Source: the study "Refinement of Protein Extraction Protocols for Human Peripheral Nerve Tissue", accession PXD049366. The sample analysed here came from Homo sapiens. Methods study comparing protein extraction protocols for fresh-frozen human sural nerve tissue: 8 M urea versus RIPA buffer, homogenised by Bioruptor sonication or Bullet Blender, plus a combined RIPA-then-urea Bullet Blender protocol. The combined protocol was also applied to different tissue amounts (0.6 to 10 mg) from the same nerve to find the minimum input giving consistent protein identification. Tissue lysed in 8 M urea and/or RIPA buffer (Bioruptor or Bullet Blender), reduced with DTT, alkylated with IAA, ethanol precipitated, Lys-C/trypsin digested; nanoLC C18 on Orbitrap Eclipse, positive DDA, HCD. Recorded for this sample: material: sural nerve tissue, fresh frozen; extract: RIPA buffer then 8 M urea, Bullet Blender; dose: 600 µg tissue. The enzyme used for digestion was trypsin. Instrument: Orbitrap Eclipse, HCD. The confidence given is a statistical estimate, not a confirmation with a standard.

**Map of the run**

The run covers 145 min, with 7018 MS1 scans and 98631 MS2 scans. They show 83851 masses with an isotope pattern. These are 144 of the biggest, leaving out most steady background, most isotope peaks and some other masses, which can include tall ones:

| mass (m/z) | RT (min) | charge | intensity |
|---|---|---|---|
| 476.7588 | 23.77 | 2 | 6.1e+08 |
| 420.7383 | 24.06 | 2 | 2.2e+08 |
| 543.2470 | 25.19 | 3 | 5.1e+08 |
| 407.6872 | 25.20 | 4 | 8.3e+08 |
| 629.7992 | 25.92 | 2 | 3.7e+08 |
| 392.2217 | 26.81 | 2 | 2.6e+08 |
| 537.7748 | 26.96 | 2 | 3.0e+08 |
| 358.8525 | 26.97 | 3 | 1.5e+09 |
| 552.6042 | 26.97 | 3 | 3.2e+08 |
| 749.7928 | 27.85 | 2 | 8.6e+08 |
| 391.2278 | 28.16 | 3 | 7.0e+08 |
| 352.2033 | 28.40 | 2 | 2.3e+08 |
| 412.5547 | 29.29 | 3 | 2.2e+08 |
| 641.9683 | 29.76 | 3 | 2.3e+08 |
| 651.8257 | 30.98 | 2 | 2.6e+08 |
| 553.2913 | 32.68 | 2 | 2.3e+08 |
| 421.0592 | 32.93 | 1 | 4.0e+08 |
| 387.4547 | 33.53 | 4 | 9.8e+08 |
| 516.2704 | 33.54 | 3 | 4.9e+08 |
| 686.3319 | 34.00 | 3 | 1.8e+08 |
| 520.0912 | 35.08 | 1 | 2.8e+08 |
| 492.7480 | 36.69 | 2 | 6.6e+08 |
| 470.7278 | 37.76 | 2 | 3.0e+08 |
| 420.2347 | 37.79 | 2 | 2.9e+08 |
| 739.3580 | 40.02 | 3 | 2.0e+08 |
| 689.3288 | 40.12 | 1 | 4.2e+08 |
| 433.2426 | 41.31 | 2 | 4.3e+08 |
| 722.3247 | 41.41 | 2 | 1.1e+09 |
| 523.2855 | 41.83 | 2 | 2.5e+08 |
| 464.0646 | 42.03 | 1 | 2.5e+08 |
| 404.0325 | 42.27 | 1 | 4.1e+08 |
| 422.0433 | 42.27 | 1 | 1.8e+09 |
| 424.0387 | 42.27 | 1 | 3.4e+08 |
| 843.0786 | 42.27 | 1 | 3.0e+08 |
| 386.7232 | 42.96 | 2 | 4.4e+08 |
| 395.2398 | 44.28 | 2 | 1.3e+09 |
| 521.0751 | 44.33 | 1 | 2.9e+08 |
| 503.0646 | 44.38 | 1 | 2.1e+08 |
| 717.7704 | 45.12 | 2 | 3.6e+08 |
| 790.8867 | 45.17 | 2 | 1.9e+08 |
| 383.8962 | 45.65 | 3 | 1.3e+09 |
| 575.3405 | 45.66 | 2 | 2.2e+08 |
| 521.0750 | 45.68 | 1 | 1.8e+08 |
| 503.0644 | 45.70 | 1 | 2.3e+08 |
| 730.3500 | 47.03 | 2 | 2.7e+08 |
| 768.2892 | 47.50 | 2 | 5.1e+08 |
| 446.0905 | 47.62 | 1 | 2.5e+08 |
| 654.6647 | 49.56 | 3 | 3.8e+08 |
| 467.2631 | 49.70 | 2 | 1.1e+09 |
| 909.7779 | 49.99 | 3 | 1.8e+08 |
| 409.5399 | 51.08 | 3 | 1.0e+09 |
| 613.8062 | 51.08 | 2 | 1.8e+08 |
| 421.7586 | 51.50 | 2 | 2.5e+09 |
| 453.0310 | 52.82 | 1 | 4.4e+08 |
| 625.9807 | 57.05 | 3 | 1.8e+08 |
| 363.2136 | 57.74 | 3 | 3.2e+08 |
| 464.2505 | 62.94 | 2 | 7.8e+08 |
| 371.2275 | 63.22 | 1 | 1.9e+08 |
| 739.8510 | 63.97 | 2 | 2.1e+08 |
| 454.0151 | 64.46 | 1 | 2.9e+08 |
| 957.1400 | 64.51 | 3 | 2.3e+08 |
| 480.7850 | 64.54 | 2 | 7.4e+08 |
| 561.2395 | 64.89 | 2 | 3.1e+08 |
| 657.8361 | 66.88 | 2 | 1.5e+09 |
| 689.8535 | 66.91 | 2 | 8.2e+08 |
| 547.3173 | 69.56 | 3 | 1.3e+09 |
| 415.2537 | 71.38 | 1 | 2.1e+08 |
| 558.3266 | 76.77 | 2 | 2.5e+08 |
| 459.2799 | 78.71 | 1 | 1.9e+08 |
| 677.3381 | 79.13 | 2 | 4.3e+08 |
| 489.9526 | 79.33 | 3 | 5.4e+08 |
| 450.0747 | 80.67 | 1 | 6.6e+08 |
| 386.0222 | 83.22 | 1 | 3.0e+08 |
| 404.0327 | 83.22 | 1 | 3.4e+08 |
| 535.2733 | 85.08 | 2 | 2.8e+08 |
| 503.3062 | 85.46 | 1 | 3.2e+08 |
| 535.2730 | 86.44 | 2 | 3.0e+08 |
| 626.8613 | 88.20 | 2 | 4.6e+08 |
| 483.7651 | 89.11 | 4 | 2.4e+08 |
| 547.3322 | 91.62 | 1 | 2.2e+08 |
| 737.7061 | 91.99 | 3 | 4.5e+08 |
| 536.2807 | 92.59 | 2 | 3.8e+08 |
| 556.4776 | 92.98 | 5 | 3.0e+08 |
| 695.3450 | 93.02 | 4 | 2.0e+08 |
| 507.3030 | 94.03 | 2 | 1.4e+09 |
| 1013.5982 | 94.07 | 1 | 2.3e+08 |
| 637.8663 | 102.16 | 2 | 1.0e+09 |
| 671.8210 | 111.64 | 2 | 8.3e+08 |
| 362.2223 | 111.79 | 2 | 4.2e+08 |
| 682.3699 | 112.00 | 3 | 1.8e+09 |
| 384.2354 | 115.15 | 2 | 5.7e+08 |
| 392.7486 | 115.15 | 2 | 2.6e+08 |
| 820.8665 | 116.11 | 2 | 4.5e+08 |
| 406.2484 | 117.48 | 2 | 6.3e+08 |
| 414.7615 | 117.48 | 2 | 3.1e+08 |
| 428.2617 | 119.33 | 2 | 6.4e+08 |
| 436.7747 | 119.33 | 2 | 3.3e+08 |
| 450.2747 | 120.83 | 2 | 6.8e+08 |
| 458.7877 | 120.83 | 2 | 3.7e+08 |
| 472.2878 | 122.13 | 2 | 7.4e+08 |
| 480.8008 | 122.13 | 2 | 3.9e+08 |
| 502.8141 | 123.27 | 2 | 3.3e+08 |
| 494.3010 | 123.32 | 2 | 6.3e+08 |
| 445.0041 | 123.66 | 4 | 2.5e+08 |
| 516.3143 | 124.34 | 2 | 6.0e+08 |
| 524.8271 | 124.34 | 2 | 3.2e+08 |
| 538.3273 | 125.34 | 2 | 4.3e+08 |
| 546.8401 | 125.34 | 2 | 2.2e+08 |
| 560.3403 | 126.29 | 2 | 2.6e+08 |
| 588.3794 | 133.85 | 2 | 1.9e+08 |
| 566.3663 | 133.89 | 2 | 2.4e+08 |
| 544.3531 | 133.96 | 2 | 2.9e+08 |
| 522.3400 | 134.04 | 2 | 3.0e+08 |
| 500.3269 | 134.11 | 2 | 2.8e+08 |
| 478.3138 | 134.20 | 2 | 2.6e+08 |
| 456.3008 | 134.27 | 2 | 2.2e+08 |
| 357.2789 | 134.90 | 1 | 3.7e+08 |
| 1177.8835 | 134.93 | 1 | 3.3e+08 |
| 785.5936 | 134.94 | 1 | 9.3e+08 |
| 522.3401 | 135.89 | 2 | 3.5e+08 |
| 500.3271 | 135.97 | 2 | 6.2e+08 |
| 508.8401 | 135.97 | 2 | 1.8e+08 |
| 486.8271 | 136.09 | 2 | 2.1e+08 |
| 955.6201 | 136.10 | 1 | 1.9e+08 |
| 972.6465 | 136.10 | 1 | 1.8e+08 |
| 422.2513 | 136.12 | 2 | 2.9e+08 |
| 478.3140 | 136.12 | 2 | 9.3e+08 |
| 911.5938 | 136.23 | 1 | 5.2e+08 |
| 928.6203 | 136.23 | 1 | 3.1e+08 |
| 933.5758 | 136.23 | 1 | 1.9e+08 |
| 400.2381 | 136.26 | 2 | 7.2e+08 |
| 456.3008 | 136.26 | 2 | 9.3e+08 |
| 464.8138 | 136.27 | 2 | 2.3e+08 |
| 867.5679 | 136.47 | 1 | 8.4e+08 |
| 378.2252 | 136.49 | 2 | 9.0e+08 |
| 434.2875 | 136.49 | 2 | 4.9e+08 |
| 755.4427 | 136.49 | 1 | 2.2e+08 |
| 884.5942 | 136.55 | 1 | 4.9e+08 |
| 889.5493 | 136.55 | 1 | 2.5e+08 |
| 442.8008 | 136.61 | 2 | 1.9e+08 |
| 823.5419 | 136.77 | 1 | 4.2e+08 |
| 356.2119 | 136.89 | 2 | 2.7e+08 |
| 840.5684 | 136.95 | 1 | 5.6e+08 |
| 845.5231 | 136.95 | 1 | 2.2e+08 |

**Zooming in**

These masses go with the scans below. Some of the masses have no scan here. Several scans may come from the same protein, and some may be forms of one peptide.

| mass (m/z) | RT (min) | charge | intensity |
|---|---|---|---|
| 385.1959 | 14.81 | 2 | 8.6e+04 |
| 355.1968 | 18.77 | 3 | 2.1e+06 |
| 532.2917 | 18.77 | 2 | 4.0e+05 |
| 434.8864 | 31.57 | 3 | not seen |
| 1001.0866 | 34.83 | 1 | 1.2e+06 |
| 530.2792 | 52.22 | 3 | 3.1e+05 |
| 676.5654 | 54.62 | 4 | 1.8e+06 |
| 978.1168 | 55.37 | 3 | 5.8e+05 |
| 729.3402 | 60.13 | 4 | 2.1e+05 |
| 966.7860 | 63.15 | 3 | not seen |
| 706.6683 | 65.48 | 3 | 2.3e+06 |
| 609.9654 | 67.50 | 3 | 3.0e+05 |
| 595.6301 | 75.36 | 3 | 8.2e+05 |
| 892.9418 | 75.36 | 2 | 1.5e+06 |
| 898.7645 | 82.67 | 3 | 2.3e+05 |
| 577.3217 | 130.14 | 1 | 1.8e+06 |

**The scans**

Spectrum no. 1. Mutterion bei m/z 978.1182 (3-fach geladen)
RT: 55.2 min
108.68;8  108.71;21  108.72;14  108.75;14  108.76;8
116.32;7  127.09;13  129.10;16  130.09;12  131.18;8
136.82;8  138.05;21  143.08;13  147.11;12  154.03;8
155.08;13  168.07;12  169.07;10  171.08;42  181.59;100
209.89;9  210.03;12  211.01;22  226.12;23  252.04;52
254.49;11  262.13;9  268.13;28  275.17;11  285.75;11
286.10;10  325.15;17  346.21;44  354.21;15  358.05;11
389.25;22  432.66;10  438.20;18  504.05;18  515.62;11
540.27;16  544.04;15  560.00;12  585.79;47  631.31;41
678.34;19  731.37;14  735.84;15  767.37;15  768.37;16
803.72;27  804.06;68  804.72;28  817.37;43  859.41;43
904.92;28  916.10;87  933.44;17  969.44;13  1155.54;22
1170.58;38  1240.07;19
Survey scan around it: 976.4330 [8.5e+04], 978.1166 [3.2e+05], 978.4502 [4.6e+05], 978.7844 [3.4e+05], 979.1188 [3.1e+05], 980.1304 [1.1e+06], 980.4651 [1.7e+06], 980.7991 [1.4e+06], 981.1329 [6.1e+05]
Identified fragments:
ion	m/z
y31+++	916.10
y13++	585.79
y4	346.21
y9	817.37
y7	631.31
y13	1170.58
internal P[Oxidation]GP	268.13
y20++	904.92
internal GPA	226.12
y28++	1240.07
y15++	678.34
internal P[Oxidation]GPP[Oxidation]G	438.20
y21++	933.44
internal GPP[Oxidation]G	325.15
y1-H2O	129.10
y16++	735.84
internal PGAK	354.21
y1	147.11
y1-NH3	130.09
y3	275.17
internal P[Oxidation]GD	286.10
Likeliest peptide: GEP[Oxidation]GPP[Oxidation]GPAGFAGPP[Oxidation]GADGQPGAKGEP[Oxidation]GDAGAK
Certainty: 30%
Protein: Collagen alpha-1(I) chain (COL1A1, P02452), if the peptide is right

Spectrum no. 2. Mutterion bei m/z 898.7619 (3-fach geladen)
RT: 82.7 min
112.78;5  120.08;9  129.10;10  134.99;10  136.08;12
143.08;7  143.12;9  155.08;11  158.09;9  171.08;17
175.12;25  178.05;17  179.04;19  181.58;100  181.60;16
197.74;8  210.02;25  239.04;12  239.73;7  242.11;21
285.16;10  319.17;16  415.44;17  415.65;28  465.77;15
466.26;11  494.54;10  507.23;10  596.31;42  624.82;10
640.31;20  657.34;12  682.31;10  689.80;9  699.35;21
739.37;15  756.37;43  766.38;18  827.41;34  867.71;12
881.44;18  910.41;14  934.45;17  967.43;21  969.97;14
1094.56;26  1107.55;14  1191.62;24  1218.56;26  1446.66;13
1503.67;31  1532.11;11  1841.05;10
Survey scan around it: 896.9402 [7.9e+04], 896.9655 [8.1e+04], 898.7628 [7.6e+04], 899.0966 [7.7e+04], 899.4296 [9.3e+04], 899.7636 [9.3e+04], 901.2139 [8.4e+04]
Identified fragments:
ion	m/z
y8	756.37
y13++	596.31
y9	827.41
b17	1503.67
b14	1218.56
y12	1094.56
y1	175.12
y13	1191.62
internal GPS	242.11
b11	967.43
y7	699.35
b21++	934.45
y3	319.17
b10	910.41
y24++	1107.55
b22++	969.97
b16	1446.66
internal GP	155.08
y7-NH3	682.31
y14++	624.82
y1-NH3	158.09
Likeliest peptide: [Gln->pyro-Glu]-QGPSGASGERGPPGPMGPPGLAGPPGESGR
Certainty: 90%
Protein: Collagen alpha-1(I) chain (COL1A1, P02452)

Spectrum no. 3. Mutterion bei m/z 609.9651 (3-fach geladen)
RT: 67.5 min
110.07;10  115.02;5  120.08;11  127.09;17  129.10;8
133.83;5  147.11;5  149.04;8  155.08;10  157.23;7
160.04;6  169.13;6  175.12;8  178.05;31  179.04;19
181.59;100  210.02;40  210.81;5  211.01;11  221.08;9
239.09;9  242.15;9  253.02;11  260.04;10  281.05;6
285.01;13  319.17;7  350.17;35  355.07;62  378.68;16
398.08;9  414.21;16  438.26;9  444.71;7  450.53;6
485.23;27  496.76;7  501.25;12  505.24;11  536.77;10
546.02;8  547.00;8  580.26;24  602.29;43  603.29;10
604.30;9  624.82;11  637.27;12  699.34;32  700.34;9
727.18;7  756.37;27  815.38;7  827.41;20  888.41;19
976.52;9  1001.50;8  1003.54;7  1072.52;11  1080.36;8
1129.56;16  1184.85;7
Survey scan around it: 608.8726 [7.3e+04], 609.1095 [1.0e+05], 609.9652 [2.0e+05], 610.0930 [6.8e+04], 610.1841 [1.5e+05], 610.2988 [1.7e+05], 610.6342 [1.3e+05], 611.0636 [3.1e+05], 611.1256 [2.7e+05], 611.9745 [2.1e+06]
Against scan 2, this peptide measures about 866.39 Da lighter. Recurring here: scan 2's y1, y3, y7, y8, y9 and y14++. Shifted by that mass: scan 2's b16 to 580.26 (b6 here), b17 to 637.27 (b7 here).
Identified fragments:
ion	m/z
y6	602.29
y7++	350.17
y7	699.34
y8	756.37
b6	580.26
y9	827.41
b10	888.41
b13	1129.56
y8++	378.68
y9++	414.21
b7	637.27
y5	505.24
y14++	624.82
b12	1072.52
internal GLA	242.15
prec-NH3+++	604.30
y1	175.12
b11	1001.50
y3	319.17
Likeliest peptide: [Carbamyl]-GPPGPMGPPGLAGPPGESGR
Certainty: 60%
Protein: Collagen alpha-1(I) chain (COL1A1, P02452), if the peptide is right

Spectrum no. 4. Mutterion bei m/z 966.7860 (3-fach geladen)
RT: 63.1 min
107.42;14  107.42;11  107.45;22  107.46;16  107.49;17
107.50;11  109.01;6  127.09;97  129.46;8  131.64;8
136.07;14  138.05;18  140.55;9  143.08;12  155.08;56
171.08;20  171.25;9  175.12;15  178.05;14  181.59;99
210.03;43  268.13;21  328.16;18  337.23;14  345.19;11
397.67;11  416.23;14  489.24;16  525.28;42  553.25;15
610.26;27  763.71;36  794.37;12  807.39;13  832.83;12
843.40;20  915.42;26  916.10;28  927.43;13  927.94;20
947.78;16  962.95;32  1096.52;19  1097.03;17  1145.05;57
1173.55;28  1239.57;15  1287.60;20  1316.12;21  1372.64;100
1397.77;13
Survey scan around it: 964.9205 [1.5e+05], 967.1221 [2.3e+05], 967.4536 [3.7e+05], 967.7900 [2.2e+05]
Identified fragments:
ion	m/z
y30++	1372.64
a2	127.09
y25++	1145.05
b2	155.08
y21++	962.95
y26++	1173.55
b7	610.26
y30+++	915.42
y29++	1316.12
b3	268.13
internal P[Oxidation]G	171.08
y28++	1287.60
y9	843.40
y20++ isotope	927.94
y24++	1096.52
y3-NH3	328.16
y31+++	947.78
y5	489.24
y1	175.12
b6	553.25
y13-NH3	1239.57
y20++	927.43
internal P[Oxidation]G-CO	143.08
y3	345.19
Likeliest peptide: GPP[Oxidation]GPMGPPGLAGPP[Oxidation]GESGREGAPGAEGSP[Oxidation]GR
Certainty: 35%
Protein: Collagen alpha-1(I) chain (COL1A1, P02452), if the peptide is right

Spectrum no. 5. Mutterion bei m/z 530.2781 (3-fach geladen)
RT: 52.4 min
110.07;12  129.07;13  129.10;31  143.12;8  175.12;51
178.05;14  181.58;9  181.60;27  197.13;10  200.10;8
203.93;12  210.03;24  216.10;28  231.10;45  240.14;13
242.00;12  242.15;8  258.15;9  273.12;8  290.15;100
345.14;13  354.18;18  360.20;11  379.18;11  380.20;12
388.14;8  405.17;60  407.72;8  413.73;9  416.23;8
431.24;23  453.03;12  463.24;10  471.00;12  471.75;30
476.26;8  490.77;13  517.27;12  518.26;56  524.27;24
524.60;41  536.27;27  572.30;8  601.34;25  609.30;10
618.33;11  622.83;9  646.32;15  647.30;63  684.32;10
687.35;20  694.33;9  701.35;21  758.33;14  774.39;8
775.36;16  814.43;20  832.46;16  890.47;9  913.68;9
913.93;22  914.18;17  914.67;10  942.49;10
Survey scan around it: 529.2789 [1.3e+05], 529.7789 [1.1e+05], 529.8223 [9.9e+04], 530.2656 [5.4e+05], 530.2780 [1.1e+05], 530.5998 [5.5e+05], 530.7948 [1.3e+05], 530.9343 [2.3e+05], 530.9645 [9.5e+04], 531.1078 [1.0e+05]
Identified fragments:
ion	m/z
y1	175.12
prec-NH3+++	524.60
y6	601.34
prec-H2O+++	524.27
y4	431.24
b5	354.18
y10++	490.77
y13++	618.33
y3	360.20
b8	609.30
y8++	413.73
Likeliest peptide: GPAGAPGTPGPQGIAGQR
Certainty: 90%
Protein: Collagen alpha-1(I) chain (COL1A1, P02452)

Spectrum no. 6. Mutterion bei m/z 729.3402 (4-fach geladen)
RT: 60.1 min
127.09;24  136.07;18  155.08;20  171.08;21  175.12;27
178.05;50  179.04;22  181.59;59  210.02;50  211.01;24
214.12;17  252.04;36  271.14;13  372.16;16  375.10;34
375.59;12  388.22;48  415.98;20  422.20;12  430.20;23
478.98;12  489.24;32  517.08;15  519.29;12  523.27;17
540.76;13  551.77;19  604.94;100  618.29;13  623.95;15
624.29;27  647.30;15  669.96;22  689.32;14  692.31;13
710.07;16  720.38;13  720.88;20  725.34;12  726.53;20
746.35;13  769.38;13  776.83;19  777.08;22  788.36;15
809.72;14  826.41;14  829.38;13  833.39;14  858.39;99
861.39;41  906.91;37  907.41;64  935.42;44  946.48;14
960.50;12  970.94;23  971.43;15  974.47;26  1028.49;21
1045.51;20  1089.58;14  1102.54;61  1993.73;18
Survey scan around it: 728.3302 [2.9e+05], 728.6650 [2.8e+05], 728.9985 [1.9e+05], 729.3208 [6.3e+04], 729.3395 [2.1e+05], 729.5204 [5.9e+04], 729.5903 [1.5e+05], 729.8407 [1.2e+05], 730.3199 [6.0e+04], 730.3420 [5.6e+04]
Identified fragments:
ion	m/z
y19+++	604.94
y18++	858.39
y19++ isotope	907.41
b13	1102.54
y20++	935.42
b10	861.39
y19++	906.91
y5	489.24
y1	175.12
b11	974.47
a2	127.09
y21++	970.94
y9++	430.20
internal P[Oxidation]G	171.08
b23++	1028.49
b2	155.08
b12	1045.51
y20+++	623.95
a11	946.48
y7	689.32
y6	618.29
y8	746.35
b5	422.20
Likeliest peptide: GPP[Oxidation]GPMGPPGLAGPP[Oxidation]GESGREGAP[Oxidation]GAEGSP[Oxidation]GR
Certainty: 30%
Protein: Collagen alpha-1(I) chain (COL1A1, P02452), if the peptide is right

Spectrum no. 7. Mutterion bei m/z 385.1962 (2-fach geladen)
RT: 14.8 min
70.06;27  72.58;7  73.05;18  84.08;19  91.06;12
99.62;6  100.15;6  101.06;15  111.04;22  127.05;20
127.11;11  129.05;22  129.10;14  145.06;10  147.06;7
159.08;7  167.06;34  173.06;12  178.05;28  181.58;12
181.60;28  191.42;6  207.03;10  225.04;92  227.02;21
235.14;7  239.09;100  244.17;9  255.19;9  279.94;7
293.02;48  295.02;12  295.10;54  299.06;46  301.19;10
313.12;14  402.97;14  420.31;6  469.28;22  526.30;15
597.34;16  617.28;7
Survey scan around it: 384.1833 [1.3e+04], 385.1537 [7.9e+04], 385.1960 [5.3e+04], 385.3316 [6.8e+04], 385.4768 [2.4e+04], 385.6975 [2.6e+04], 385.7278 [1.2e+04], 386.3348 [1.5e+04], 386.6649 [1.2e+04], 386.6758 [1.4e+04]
Identified fragments:
ion	m/z
immonium P	70.06
y5	469.28
immonium K-NH3	84.08
y7	597.34
y6	526.30
y1-H2O	129.10
b2	173.06
a2	145.06
y3	301.19
y2	244.17
y5++	235.14
Likeliest peptide: GDAGPAGPK
Certainty: 90%
Protein: Collagen alpha-1(I) chain (COL1A1, P02452)

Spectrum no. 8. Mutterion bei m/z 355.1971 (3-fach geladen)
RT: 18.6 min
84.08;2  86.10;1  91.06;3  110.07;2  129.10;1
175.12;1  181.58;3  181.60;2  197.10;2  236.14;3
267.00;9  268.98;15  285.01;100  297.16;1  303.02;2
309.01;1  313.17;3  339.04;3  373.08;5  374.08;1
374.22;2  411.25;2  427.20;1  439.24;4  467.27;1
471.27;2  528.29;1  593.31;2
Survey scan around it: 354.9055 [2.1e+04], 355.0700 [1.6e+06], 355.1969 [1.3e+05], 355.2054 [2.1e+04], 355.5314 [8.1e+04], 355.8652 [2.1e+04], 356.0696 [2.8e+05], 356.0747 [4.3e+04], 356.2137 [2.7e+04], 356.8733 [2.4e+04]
Identified fragments:
ion	m/z
b5	439.24
y5++	236.14
y7++	313.17
b7	593.31
a5	411.25
y4	374.22
y5	471.27
b2-NH3	197.10
b7++	297.16
y1	175.12
y6	528.29
Likeliest peptide: GRPGAPGPAGAR
Certainty: 90%
Protein: Collagen alpha-1(I) chain (COL1A1, P02452)

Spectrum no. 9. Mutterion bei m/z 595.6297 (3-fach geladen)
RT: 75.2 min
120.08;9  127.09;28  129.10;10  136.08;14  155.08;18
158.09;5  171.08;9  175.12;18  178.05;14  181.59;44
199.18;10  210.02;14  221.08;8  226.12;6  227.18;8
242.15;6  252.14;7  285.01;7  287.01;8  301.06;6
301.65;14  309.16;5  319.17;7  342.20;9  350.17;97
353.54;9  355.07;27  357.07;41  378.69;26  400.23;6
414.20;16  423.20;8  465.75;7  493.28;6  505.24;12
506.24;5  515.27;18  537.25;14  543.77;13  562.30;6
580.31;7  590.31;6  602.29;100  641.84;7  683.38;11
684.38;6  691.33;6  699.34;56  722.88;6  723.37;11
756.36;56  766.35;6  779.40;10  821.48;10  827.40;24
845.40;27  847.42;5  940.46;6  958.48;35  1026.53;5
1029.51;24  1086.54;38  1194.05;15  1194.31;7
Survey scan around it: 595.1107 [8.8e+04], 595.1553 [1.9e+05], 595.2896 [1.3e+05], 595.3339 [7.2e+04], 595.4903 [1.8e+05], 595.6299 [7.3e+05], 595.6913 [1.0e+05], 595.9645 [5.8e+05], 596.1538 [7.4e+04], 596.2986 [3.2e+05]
Compared with scan 2, this peptide measures about 909.40 Da lighter. Recurring here: scan 2's y1, y3, y7, y8 and y9. Shifted by that mass: that scan's b14 to 309.16 (b4 here).
Identified fragments:
ion	m/z
y6	602.29
y7++	350.17
y8	756.36
y7	699.34
b13	1086.54
b11	958.48
a2	127.09
b10	845.40
y8++	378.69
b12	1029.51
y9	827.40
b2	155.08
y1	175.12
y9++	414.20
y6++	301.65
b6	537.25
y5	505.24
y3	319.17
b3	252.14
internal GLA	242.15
b8	691.33
internal AGP	226.12
internal PPGLAG	493.28
b11-H2O	940.46
b4	309.16
y1-NH3	158.09
Likeliest peptide: GPPGPMGPPGLAGPPGESGR
Certainty: 99%
Protein: Collagen alpha-1(I) chain (COL1A1, P02452)

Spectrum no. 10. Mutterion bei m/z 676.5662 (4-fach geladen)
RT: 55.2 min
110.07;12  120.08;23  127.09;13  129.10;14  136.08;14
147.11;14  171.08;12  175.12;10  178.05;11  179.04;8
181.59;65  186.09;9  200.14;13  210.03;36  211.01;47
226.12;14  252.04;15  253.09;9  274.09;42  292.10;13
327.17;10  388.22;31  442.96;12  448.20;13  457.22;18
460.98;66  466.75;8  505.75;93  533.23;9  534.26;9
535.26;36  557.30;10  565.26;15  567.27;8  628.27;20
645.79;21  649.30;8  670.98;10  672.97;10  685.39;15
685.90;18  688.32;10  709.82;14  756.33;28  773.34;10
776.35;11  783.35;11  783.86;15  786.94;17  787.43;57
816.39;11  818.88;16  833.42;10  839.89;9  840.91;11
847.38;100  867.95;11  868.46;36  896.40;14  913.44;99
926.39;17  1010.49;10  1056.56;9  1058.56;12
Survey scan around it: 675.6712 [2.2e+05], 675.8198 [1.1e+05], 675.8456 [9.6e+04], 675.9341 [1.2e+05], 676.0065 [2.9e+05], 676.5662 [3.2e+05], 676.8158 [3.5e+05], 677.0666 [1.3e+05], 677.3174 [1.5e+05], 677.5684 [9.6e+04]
Identified fragments:
ion	m/z
b19++	847.38
y10	913.44
y11++	505.75
y4	388.22
b8	756.33
immonium F	120.08
b14++	645.79
internal P[Oxidation]GDRGE	628.27
y10++	457.22
b10	926.39
b18++	818.88
b17++ isotope	783.86
b16++	709.82
y1-H2O	129.10
internal GPA	226.12
y10-NH3	896.40
y1	147.11
y2-H2O	200.14
internal P[Oxidation]G	171.08
y9	816.39
b17++	783.35
y19++	840.91
y11	1010.49
y7	688.32
internal GQ	186.09
y12++	534.26
Likeliest peptide: GAP[Oxidation]GDRGEP[Oxidation]GPP[Oxidation]GPAGFAGPPGADGQP[Oxidation]GAK
Certainty: 30%
Protein: Collagen alpha-1(I) chain (COL1A1, P02452), if the peptide is right

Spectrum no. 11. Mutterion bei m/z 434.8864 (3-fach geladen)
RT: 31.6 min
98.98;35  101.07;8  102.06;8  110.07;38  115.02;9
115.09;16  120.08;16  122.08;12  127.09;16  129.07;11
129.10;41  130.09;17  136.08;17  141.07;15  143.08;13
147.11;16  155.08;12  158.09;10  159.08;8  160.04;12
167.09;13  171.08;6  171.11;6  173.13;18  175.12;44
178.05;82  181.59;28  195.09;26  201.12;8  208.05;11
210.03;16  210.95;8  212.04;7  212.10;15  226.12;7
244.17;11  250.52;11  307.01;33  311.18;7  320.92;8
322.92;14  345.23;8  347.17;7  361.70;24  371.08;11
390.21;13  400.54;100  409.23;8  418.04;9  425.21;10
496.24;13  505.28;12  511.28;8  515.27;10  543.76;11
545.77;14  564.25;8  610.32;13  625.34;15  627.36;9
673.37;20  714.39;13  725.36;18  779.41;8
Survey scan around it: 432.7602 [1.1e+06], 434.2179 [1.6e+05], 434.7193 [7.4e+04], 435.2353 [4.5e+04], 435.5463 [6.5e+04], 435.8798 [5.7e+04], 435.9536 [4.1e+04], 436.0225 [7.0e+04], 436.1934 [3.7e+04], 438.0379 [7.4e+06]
Identified fragments:
ion	m/z
y1-H2O	129.10
y8++	361.70
y1-NH3	130.09
y1	147.11
a2	127.09
y7	625.34
y9++	390.21
b2	155.08
y2	244.17
y9	779.41
immonium Q	101.07
y5	511.28
Likeliest peptide: GPSGPQGPGGPP[Oxidation]GPK
Certainty: 35%
Protein: Collagen alpha-1(I) chain (COL1A1, P02452), if the peptide is right

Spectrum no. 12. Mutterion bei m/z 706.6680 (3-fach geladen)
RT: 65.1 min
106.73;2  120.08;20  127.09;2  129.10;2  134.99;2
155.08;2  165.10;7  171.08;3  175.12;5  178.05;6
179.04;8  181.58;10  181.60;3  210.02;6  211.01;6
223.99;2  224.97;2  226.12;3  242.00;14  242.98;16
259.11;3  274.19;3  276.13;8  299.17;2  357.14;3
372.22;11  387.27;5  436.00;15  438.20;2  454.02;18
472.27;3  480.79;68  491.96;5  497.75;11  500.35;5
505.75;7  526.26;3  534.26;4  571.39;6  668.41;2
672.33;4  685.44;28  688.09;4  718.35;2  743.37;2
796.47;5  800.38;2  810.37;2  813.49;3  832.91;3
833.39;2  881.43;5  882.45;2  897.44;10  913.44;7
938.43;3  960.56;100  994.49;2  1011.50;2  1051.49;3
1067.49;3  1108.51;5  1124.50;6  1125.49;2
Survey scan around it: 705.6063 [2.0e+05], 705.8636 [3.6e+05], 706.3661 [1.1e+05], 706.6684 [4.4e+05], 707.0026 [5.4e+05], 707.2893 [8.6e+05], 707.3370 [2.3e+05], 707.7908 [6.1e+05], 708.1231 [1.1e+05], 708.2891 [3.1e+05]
Identified fragments:
ion	m/z
immonium F	120.08
y4	372.22
y11++	497.75
y10	897.44
b13	1124.50
y20++	881.43
y7	672.33
y19++	832.91
y12++	526.26
b12	1067.49
b4	357.14
y11	994.49
y9	800.38
y8	743.37
y1-H2O	129.10
Likeliest peptide: GEP[Oxidation]GPP[Oxidation]GPAGFAGPPGADGQPGAK
Certainty: 25%
Also possible: GEP[Oxidation]GPPGPAGFAGPP[Oxidation]GADGQPGAK (10%)
Too few site-determining ions to place the modification firmly.
Protein: Collagen alpha-1(I) chain (COL1A1, P02452), if the peptide is right

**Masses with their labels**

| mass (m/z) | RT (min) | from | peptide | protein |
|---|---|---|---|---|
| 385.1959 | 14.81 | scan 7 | GDAGPAGPK | COL1A1 |
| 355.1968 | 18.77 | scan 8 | GRPGAPGPAGAR | COL1A1 |
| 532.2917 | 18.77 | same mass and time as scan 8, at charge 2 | GRPGAPGPAGAR | COL1A1 |
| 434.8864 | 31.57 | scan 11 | GPSGPQGPGGPP[Oxidation]GPK (only a guess) | COL1A1, if the peptide is right |
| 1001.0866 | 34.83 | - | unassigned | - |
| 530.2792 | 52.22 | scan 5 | GPAGAPGTPGPQGIAGQR | COL1A1 |
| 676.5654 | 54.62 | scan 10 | GAP[Oxidation]GDRGEP[Oxidation]GPP[Oxidation]GPAGFAGPPGADGQP[Oxidation]GAK (only a guess) | COL1A1, if the peptide is right |
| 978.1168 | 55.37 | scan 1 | GEP[Oxidation]GPP[Oxidation]GPAGFAGPP[Oxidation]GADGQPGAKGEP[Oxidation]GDAGAK (only a guess) | COL1A1, if the peptide is right |
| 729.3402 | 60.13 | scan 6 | GPP[Oxidation]GPMGPPGLAGPP[Oxidation]GESGREGAP[Oxidation]GAEGSP[Oxidation]GR (only a guess) | COL1A1, if the peptide is right |
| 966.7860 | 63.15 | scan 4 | GPP[Oxidation]GPMGPPGLAGPP[Oxidation]GESGREGAPGAEGSP[Oxidation]GR (only a guess) | COL1A1, if the peptide is right |
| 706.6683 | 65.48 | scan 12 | GEP[Oxidation]GPP[Oxidation]GPAGFAGPPGADGQPGAK (only a guess) | COL1A1, if the peptide is right |
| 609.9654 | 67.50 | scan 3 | [Carbamyl]-GPPGPMGPPGLAGPPGESGR (uncertain) | COL1A1, if the peptide is right |
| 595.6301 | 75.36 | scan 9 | GPPGPMGPPGLAGPPGESGR | COL1A1 |
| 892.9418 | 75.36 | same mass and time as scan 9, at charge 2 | GPPGPMGPPGLAGPPGESGR | COL1A1 |
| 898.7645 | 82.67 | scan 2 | [Gln->pyro-Glu]-QGPSGASGERGPPGPMGPPGLAGPPGESGR | COL1A1 |
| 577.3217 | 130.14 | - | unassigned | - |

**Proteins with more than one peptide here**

- Scans 2, 5, 7, 8 and 9: 5 peptides of Collagen alpha-1(I) chain (COL1A1, P02452). These scans cover residues 278-286, 311-322, 941-958 and 985-1014 of its 1464 residues. Scans 1, 3, 4, 6, 10, 11 and 12 may belong here too.